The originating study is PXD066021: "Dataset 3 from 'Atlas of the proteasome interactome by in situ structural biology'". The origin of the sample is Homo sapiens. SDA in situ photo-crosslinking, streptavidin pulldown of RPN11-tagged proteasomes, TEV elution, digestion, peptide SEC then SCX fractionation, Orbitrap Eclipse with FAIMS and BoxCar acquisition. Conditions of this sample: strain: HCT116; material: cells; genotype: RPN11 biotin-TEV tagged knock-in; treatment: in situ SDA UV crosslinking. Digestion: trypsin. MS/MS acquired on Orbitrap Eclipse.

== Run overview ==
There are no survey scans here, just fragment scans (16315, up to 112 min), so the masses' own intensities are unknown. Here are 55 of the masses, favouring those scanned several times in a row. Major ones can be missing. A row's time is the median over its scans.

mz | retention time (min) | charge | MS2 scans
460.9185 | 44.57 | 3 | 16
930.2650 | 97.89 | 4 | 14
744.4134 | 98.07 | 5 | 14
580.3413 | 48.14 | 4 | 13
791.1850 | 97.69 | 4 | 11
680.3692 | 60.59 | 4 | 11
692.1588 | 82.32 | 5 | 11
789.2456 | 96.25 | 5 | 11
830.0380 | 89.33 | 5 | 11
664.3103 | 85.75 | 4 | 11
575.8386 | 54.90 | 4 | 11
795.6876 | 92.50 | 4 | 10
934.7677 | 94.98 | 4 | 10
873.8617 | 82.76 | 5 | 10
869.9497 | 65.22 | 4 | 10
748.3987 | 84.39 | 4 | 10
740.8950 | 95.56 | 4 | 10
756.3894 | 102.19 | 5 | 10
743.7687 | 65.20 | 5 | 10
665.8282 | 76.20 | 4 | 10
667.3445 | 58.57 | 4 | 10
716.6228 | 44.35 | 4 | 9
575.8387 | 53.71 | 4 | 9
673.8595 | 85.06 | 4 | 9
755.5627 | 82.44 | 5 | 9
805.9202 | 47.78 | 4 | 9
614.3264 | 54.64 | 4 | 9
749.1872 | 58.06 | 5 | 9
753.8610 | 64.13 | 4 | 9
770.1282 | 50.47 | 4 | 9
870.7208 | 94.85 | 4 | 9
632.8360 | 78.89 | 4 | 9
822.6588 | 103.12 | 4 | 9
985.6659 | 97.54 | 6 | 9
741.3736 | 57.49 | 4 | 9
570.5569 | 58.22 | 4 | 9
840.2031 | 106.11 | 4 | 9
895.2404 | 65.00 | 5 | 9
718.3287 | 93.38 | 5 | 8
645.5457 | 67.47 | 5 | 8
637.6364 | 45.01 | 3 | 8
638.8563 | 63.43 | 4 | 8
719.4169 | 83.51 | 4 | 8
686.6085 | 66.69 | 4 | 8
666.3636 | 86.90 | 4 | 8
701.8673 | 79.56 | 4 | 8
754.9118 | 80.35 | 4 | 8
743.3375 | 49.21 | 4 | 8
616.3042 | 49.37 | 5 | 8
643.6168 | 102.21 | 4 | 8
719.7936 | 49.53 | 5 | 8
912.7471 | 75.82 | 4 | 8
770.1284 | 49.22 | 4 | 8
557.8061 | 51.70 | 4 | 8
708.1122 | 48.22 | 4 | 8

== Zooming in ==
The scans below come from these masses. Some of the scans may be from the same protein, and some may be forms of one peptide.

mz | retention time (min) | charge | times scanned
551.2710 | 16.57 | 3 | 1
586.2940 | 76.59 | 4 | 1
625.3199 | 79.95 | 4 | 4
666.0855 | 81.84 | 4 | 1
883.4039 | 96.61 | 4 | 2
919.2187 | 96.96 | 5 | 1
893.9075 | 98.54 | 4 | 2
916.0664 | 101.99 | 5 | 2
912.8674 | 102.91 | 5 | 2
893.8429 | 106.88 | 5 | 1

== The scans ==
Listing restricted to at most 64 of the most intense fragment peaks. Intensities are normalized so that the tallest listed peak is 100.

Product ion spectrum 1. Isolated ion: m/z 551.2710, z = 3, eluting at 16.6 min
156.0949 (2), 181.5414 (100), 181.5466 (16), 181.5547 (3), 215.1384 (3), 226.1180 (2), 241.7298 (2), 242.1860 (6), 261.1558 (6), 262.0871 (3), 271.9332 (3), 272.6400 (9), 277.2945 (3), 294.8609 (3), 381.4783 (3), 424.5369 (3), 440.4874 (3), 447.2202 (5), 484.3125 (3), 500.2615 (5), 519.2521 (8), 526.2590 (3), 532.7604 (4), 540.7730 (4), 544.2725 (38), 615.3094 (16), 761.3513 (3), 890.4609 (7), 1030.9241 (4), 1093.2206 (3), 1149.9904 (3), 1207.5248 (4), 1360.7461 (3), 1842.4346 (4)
What each peak is:
y2 +NK 261.16
y4 +GE 447.22
y5 +P 544.27
y5++ 272.64
y6 +A 615.31
b2 +LK 242.19
b4 +EI 484.31
b7 +YEN 890.46
b8++ +M[Oxidation] 519.25
y5-H2O 526.26
y13-NH3++ 761.35
int APG 226.12
Best match: LKEIYENM[Oxidation]APGENK
Probability correct: 99%
Protein: 26S proteasome non-ATPase regulatory subunit 2 (PSMD2, Q13200)

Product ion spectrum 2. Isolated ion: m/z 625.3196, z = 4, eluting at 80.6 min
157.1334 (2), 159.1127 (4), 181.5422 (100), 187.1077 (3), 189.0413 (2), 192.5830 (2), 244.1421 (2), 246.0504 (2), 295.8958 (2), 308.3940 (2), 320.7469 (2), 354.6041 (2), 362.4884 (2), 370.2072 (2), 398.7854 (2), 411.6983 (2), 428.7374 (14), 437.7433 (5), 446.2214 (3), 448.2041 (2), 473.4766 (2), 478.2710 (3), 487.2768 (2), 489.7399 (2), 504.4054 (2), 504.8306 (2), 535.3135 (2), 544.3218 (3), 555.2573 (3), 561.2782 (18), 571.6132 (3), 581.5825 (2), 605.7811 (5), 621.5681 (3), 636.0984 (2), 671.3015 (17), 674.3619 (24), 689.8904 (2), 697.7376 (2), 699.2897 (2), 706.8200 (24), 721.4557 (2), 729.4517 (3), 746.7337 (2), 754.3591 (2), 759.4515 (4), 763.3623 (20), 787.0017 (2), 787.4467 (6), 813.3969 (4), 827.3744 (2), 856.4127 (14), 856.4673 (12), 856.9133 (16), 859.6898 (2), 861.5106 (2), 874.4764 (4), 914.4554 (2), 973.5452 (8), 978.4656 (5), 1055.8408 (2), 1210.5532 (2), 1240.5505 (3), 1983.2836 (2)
What each peak is:
y7++ 446.22
y8 +S 978.47
y8++ 489.74
y9++ +M 555.26
y10 +T 1210.55
y10++ 605.78
y11++ +M 671.30
y12++ +A 706.82
y13++ +L 763.36
y15++ +SV 856.41
b5 561.28
b6 +I 674.36
b7 +I 787.45
b8 +S 874.48
b8++ 437.74
b9 +V 973.55
b9++ 487.28
y13-H2O++ 754.36
b8-H2O 856.47
b8-H2O++ 428.74
b9-H2O++ 478.27
a7 759.45
int SV-CO 159.11
int SV 187.11
y15++ M+1 856.91
Best match: RFAADIISVLAMTMSGEREC[Carbamidomethyl]LK
Probability correct: 99%
Protein: 26S proteasome non-ATPase regulatory subunit 2 (PSMD2, Q13200)

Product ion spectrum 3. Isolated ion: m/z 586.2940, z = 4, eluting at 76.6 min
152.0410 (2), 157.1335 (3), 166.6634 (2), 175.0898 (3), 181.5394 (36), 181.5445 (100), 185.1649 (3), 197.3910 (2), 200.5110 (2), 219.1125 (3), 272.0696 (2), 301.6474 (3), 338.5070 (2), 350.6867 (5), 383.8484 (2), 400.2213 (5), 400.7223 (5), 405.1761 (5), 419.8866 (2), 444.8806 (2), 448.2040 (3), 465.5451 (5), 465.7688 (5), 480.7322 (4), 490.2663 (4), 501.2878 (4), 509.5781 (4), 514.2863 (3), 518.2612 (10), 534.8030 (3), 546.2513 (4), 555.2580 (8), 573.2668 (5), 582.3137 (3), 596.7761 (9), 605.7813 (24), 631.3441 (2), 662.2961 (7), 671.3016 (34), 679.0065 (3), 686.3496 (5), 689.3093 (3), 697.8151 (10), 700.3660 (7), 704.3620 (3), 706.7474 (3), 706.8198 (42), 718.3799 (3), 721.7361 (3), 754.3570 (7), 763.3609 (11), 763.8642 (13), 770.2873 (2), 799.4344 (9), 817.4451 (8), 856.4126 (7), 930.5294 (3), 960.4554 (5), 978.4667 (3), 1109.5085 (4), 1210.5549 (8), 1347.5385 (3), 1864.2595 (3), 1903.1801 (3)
Against scan 2, the neutral mass is about 156.10 Da lighter. Recurring here: that scan's y8, y9++, y10, y10++, y11++, y12++, y13++ and y15++. Shifted by that mass: that scan's b5 to 405.18 (b4 here), b6 to 518.26 (b5 here), b7 to 631.34 (b6 here), b8 to 718.38 (b7 here), b9 to 817.45 (b8 here).
What each peak is:
y8 978.47
y9 +M 1109.51
y9++ 555.26
y10 +T 1210.55
y10++ 605.78
y11++ +M 671.30
y12++ +A 706.82
y13++ +L 763.36
y15++ +SV 856.41
b2 +FA 219.11
b4 +AD 405.18
b5 +I 518.26
b6 +I 631.34
b7 +S 718.38
b8 +V 817.45
b9 +L 930.53
y8-H2O 960.46
y8-H2O++ 480.73
y9-H2O++ 546.25
y10-H2O++ 596.78
y11-H2O++ 662.30
y12-H2O++ 697.82
y13-H2O++ 754.36
b7-H2O 700.37
b8-H2O 799.43
a5 490.27
y13++ M+1 763.86
Best match: FAADIISVLAMTMSGEREC[Carbamidomethyl]LK
Probability correct: 99%
Protein: 26S proteasome non-ATPase regulatory subunit 2 (PSMD2, Q13200)

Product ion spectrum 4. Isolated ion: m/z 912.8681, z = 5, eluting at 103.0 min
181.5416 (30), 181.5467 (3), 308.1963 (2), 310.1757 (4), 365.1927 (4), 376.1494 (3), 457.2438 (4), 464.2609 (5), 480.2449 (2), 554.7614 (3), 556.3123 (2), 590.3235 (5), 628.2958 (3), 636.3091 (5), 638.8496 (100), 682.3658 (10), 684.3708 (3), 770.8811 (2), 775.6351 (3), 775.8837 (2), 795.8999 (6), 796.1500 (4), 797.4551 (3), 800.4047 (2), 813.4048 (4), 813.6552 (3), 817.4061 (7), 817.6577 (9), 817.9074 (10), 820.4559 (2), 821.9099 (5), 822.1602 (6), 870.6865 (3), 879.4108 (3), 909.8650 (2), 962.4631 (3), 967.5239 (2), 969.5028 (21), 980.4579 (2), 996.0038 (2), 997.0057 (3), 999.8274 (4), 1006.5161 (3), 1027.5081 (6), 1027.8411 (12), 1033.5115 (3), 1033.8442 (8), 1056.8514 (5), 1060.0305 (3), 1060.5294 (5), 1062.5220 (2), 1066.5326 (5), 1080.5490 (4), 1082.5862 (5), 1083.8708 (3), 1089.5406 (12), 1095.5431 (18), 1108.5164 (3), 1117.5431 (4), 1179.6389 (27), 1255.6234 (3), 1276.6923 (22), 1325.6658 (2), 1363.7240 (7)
What each peak is:
y2 +YK 310.18
y3 +F 457.24
y4 +V 556.31
y5 +Q 684.37
y6 +L 797.46
y8 +GD 969.50
y9 +I 1082.59
y10 +P 1179.64
y10++ 590.32
y11 +P 1276.69
y11++ 638.85
y12 +S 1363.72
y12++ 682.37
b3 +LNH 365.19
b4 +V 464.26
b6 +GD 636.31
b8 +WG 879.41
b9 +T 980.46
b10 +Q 1108.52
b10++ 554.76
b11++ +F 628.30
b18++ 996.00
b19++ +Q 1060.03
b20++ +D 1117.54
b26+++ 999.83
b27+++ +T 1033.51
b28+++ +V 1066.53
b29+++ +S 1095.54
int PPI 308.20
int PDY 376.15
int PPIGD 480.24
b27+++ M+1 1033.84
b19++ M+1 1060.53
Best match: LNHVGDWGTQFGMLIAHLQDKFPDYLTVSPPIGDLQVFYK
Probability correct: 99%
Protein: Arginine--tRNA ligase, cytoplasmic (RARS1, P54136)

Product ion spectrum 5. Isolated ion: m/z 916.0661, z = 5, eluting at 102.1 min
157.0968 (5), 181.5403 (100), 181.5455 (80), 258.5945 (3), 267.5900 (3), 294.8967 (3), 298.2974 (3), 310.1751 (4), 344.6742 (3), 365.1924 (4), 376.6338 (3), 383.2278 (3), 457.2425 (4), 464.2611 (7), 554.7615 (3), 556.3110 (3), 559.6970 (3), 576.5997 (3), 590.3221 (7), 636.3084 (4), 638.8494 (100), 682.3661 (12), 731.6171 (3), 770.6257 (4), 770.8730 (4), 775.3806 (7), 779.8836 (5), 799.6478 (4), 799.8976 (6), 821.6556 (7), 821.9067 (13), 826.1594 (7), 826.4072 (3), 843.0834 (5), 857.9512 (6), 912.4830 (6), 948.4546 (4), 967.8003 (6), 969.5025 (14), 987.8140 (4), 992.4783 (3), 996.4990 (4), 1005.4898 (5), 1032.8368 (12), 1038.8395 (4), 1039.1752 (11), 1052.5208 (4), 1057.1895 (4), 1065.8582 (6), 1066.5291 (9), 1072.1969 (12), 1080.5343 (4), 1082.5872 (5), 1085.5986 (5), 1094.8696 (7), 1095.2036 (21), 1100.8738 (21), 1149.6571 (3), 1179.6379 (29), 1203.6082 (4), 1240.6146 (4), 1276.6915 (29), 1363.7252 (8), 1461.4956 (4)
Against scan 4, the neutral mass is about 15.99 Da heavier. The peaks in common include that scan's y8, y9, y10, y10++, y11, y11++, y12 and y12++. Moved by the same mass, divided by the ion's charge: scan 4's b27+++ to 1038.84, b29+++ to 1100.87.
What each peak is:
y2 +YK 310.18
y3 +F 457.24
y4 +V 556.31
y7 +DLQ 912.48
y8 +G 969.50
y9 +I 1082.59
y10 +P 1179.64
y10++ 590.32
y11 +P 1276.69
y11++ 638.85
y12 +S 1363.73
y12++ 682.37
b3 +LNH 365.19
b4 +V 464.26
b6 +GD 636.31
b10++ 554.76
b27+++ 1038.84
b29+++ +VS 1100.87
b27+++ M+1 1039.18
Best match: LNHVGDWGTQFGM[Oxidation]LIAHLQDKFPDYLTVSPPIGDLQVFYK
Probability correct: 90%
Protein: Arginine--tRNA ligase, cytoplasmic (RARS1, P54136)

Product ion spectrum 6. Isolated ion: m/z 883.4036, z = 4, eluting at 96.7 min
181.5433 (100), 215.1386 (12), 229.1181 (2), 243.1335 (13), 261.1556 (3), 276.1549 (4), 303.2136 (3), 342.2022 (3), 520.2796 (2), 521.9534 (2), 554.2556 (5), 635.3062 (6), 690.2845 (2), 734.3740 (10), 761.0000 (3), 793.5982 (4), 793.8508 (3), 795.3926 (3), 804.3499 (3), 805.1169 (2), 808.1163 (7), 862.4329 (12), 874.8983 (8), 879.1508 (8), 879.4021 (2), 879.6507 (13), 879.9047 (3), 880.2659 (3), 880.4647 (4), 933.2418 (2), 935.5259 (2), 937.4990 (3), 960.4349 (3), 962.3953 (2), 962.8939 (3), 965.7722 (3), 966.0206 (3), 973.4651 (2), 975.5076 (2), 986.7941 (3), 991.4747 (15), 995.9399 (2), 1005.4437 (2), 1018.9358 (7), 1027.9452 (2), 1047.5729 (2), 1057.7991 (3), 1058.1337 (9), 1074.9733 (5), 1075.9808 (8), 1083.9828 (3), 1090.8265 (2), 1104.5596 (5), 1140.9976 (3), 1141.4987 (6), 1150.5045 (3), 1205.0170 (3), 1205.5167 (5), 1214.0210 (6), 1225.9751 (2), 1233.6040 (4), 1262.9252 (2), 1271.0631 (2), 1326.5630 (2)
What each peak is:
y2 +EK 276.15
y4 +ML 520.28
y5 +D 635.31
y6 +V 734.37
y7 +Q 862.43
y8 +E 991.47
y9 +I 1104.56
y10 +E 1233.60
b2 +EI 243.13
b3 +V 342.20
b17++ 962.89
b19++ +LL 1075.98
b21++ +M[Oxidation]E 1214.02
y8-H2O 973.47
y13-NH3++ 795.39
b20-NH3++ 1141.00
b21-H2O++ 1205.02
b21-NH3++ 1205.52
b23-NH3++ 1326.56
a2 215.14
prec-NH3++++ 879.15
prec-NH3++++ M+1 879.40
b20-NH3++ M+1 1141.50
Best match: EIVPYNMAHNAEHEACDLLM[Oxidation]EIEQVDMLEK
Probability correct: 65%
Close rivals: EIVPYNM[Oxidation]AHNAEHEACDLLMEIEQVDMLEK 20%
The peaks do not settle the modification site.
Protein: 26S proteasome non-ATPase regulatory subunit 2 (PSMD2, Q13200)

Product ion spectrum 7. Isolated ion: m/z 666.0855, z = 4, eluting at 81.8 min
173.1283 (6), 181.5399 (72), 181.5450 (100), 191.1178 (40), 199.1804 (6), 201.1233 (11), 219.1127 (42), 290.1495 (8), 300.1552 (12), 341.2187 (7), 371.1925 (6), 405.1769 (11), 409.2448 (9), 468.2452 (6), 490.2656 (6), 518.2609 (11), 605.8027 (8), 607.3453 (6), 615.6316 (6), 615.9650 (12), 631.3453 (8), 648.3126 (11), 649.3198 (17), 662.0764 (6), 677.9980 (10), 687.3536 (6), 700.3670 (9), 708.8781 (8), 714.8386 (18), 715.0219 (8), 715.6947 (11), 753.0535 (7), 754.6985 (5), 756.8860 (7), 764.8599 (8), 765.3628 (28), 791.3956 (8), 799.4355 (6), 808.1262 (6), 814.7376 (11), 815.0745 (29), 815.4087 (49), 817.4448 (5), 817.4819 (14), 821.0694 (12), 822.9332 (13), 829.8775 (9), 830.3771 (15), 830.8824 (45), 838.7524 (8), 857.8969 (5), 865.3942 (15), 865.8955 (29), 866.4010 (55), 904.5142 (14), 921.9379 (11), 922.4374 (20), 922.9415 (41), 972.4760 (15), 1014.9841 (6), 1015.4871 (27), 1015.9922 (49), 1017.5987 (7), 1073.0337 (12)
Against scan 3, this peptide measures about 319.17 Da heavier. The peaks in common include scan 3's b2, b4, b5, b6 and b8. Moved by the same mass, divided by the ion's charge: scan 3's y9++ to 714.84 (y11++ here), y10++ to 765.36 (y12++ here), y11++ to 830.88 (y13++ here), y12++ to 866.40 (y14++ here), y13++ to 922.94 (y15++ here).
What each peak is:
y9++ 605.80
y10++ +S 649.32
y11++ +M 714.84
y12++ +T 765.36
y13++ +M 830.88
y14++ +A 866.40
y15++ +L 922.94
y15+++ 615.63
y16++ +V 972.48
y17++ +S 1015.99
y19+++ +II 753.05
y20+++ +D 791.40
y21+++ +A 815.07
y22+++ +A 838.75
b2 +FA 219.11
b3 +A 290.15
b4 +D 405.18
b5 +I 518.26
b6 +I 631.35
b8 +SV 817.44
b7-H2O 700.37
b8-H2O 799.44
a2 191.12
a5 490.27
int IS-CO 173.13
int IS 201.12
int ADI 300.16
int AADI 371.19
y15+++ M+1 615.97
y21+++ M+1 815.41
Best match: FAADIISVLAMTMSGEREC[Carbamidomethyl]LKYR
Probability correct: 99%
Protein: 26S proteasome non-ATPase regulatory subunit 2 (PSMD2, Q13200)

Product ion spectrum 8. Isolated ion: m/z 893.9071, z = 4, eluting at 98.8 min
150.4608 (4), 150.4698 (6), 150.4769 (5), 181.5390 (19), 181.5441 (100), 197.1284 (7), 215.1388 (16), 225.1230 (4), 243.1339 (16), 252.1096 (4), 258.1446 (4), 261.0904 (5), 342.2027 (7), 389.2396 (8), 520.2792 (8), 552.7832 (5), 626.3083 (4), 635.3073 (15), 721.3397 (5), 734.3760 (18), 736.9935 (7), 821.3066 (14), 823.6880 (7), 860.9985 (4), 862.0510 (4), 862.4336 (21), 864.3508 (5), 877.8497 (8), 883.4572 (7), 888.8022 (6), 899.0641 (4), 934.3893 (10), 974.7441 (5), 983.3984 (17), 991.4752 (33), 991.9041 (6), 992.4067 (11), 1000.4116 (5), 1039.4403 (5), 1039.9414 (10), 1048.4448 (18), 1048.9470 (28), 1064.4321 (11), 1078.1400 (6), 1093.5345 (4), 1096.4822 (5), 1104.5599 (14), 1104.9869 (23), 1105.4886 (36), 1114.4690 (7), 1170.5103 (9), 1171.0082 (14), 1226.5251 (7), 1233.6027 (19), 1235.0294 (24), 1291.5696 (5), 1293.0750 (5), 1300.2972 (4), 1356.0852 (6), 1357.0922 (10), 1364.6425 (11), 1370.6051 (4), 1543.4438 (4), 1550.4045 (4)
What each peak is:
y3 +LEK 389.24
y4 +M 520.28
y5 +D 635.31
y6 +V 734.38
y7 +Q 862.43
y8 +E 991.48
y9 +I 1104.56
y9++ 552.78
y10 +E 1233.60
y11 +M 1364.64
b2 +EI 243.13
b3 +V 342.20
b12 1370.61
b16++ 934.39
b17++ +D 991.90
b18++ +L 1048.44
b19++ +L 1104.99
b19+++ 736.99
b21++ +ME 1235.03
b21+++ 823.69
b22++ +I 1291.57
b23++ +E 1356.09
y2-H2O 258.14
b2-H2O 225.12
b17-NH3++ 983.40
b18-NH3++ 1039.94
b19-NH3++ 1096.48
b21-NH3++ 1226.53
a2 215.14
int VP 197.13
int HN 252.11
int ME 261.09
b17++ M+1 992.41
b18++ M+1 1048.95
b19++ M+1 1105.49
Best match: EIVPYN[Deamidated]MAHNAEHEAC[Carbamidomethyl]DLLMEIEQVDMLEK
Probability correct: 45%
Close rivals: EIVPYNMAHN[Deamidated]AEHEAC[Carbamidomethyl]DLLMEIEQVDMLEK 40%
The peaks do not settle the modification site.
Protein: 26S proteasome non-ATPase regulatory subunit 2 (PSMD2, Q13200)

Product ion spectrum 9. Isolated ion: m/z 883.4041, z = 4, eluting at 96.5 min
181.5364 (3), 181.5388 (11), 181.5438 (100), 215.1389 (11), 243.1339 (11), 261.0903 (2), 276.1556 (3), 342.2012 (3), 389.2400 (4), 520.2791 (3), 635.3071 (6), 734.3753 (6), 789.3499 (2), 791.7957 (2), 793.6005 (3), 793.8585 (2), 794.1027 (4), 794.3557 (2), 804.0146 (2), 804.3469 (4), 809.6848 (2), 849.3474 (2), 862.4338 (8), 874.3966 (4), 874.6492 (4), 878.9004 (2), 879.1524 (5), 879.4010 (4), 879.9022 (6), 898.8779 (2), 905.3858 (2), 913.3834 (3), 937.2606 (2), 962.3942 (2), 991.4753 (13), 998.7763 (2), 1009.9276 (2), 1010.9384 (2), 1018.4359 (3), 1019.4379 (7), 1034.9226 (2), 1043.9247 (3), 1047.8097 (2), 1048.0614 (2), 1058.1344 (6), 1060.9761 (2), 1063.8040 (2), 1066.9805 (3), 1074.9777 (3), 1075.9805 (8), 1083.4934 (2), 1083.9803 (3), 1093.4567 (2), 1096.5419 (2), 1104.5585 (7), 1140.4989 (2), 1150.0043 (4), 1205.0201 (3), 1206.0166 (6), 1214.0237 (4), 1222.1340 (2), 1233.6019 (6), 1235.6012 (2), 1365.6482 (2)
What each peak is:
y2 +EK 276.16
y3 +L 389.24
y4 +M 520.28
y5 +D 635.31
y6 +V 734.38
y7 +Q 862.43
y8 +E 991.48
y9 +I 1104.56
y10 +E 1233.60
y27+++ 1063.80
b2 +EI 243.13
b3 +V 342.20
b16++ 905.39
b18++ +DL 1019.44
b19++ +L 1075.98
b21++ +M[Oxidation]E 1214.02
b21+++ 809.68
b18-NH3++ 1010.94
b19-H2O++ 1066.98
b20-H2O++ 1140.50
b21-H2O++ 1205.02
a2 215.14
prec-H2O++++ 878.90
prec-NH3++++ 879.15
prec-NH3++++ M+1 879.40
Best match: EIVPYNMAHNAEHEACDLLM[Oxidation]EIEQVDMLEK
Probability correct: 65%
Close rivals: EIVPYNM[Oxidation]AHNAEHEACDLLMEIEQVDMLEK 20%
The peaks do not settle the modification site.
Protein: 26S proteasome non-ATPase regulatory subunit 2 (PSMD2, Q13200)

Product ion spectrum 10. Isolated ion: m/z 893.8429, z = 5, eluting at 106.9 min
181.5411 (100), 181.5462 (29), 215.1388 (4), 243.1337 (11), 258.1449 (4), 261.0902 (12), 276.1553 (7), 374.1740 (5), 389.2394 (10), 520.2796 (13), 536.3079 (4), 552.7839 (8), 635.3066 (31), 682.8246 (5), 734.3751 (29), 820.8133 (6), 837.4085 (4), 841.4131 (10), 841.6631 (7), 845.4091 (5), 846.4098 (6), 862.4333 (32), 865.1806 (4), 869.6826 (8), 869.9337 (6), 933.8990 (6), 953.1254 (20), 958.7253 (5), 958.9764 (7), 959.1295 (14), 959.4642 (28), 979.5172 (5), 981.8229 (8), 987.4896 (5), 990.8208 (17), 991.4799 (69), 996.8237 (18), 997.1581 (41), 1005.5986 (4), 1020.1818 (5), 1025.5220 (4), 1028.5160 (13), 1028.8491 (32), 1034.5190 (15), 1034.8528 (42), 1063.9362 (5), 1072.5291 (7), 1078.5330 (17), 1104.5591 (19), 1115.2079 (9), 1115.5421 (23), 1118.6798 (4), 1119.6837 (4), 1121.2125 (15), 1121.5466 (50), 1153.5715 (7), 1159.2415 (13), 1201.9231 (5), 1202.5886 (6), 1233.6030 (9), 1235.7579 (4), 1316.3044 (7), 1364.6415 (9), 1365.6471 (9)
What each peak is:
y2 +EK 276.16
y3 +L 389.24
y4 +M 520.28
y5 +D 635.31
y6 +V 734.38
y7 +Q 862.43
y8 +E 991.48
y9 +I 1104.56
y9++ 552.78
y10 +E 1233.60
y11 +M 1364.64
y11++ 682.82
b11 1235.76
b25+++ 959.13
b26+++ +L 996.82
b27+++ +L 1034.52
b29+++ +ME 1121.21
b31+++ +IE 1201.92
y2-H2O 258.14
y7-NH3 845.41
b5-H2O 536.31
b9-H2O 1005.60
b10-H2O 1118.68
int LME 374.17
b25+++ M+1 959.46
b26+++ M+1 997.16
b27+++ M+1 1034.85
b10-H2O M+1 1119.68
b29+++ M+1 1121.55
y11 M+1 1365.65
Best match: EPLLTLVKEIVPYNMAHNAEHEAC[Carbamidomethyl]DLLMEIEQVDMLEK
Probability correct: 90%
Protein: 26S proteasome non-ATPase regulatory subunit 2 (PSMD2, Q13200)

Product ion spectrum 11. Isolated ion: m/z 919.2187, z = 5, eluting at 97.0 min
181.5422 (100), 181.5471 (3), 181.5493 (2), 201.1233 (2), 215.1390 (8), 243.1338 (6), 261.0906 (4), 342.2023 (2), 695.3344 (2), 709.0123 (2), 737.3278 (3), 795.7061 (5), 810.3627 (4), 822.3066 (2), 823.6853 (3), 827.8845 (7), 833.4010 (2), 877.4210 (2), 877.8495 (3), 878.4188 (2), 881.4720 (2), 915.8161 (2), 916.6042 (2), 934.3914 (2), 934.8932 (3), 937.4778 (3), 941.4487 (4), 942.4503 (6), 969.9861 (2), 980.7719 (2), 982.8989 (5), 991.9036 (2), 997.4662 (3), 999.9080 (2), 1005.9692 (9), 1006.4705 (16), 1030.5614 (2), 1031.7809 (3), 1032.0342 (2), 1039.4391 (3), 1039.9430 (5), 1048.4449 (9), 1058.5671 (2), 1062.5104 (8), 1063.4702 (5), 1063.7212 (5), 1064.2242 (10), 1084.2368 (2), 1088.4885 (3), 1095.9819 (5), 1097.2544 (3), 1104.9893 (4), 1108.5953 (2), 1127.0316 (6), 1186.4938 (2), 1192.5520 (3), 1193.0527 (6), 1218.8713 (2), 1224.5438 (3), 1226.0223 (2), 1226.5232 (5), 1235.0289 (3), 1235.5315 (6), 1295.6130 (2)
What each peak is:
y6 695.33
y7 +D 810.36
y11 1295.61
y14++ +DML 827.88
y15++ +V 877.42
y16++ +Q 941.45
y17++ +E 1005.97
y18++ +I 1062.51
y19++ +E 1127.03
y20++ +M 1192.55
b2 +EI 243.13
b3 +V 342.20
b16++ 934.39
b17++ +D 991.90
b18++ +L 1048.44
b19++ +L 1104.99
b21++ +ME 1235.03
b21+++ 823.69
y2-NH3 201.12
b11-NH3 1224.54
b17-H2O++ 982.90
b19-H2O++ 1095.98
b21-H2O++ 1226.02
b21-NH3++ 1226.52
a2 215.14
prec-NH3^5 915.82
b16++ M+1 934.89
y17++ M+1 1006.47
y20++ M+1 1193.05
b21++ M+1 1235.53
Best match: EIVPYN[Deamidated]MAHNAEHEAC[Carbamidomethyl]DLLMEIEQVDMLEKDIDENAYAK
Probability correct: 40%
Close rivals: EIVPYNMAHN[Deamidated]AEHEAC[Carbamidomethyl]DLLMEIEQVDMLEKDIDENAYAK 40%
The peaks do not settle the modification site.
Protein: 26S proteasome non-ATPase regulatory subunit 2 (PSMD2, Q13200), if the peptide is right

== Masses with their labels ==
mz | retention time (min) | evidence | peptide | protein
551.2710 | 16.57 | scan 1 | LKEIYENM[Oxidation]APGENK | PSMD2
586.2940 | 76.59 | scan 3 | FAADIISVLAMTMSGEREC[Carbamidomethyl]LK | PSMD2
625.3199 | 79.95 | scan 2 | RFAADIISVLAMTMSGEREC[Carbamidomethyl]LK | PSMD2
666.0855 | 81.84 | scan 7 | FAADIISVLAMTMSGEREC[Carbamidomethyl]LKYR | PSMD2
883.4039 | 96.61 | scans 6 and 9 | EIVPYNMAHNAEHEACDLLM[Oxidation]EIEQVDMLEK (site uncertain) | PSMD2
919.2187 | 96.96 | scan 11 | EIVPYN[Deamidated]MAHNAEHEAC[Carbamidomethyl]DLLMEIEQVDMLEKDIDENAYAK (only a guess) | PSMD2, if the peptide is right
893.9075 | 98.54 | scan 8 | EIVPYN[Deamidated]MAHNAEHEAC[Carbamidomethyl]DLLMEIEQVDMLEK (site uncertain) | PSMD2
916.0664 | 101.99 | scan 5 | LNHVGDWGTQFGM[Oxidation]LIAHLQDKFPDYLTVSPPIGDLQVFYK | RARS1
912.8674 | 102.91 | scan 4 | LNHVGDWGTQFGMLIAHLQDKFPDYLTVSPPIGDLQVFYK | RARS1
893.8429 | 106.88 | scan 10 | EPLLTLVKEIVPYNMAHNAEHEAC[Carbamidomethyl]DLLMEIEQVDMLEK | PSMD2

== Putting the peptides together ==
- Scans 1, 2, 3, 6, 7, 8, 9 and 10: 6 peptides of 26S proteasome non-ATPase regulatory subunit 2 (PSMD2, Q13200). These scans cover residues 106-143 and 182-219 of its 908 residues. Scan 11 may belong here too.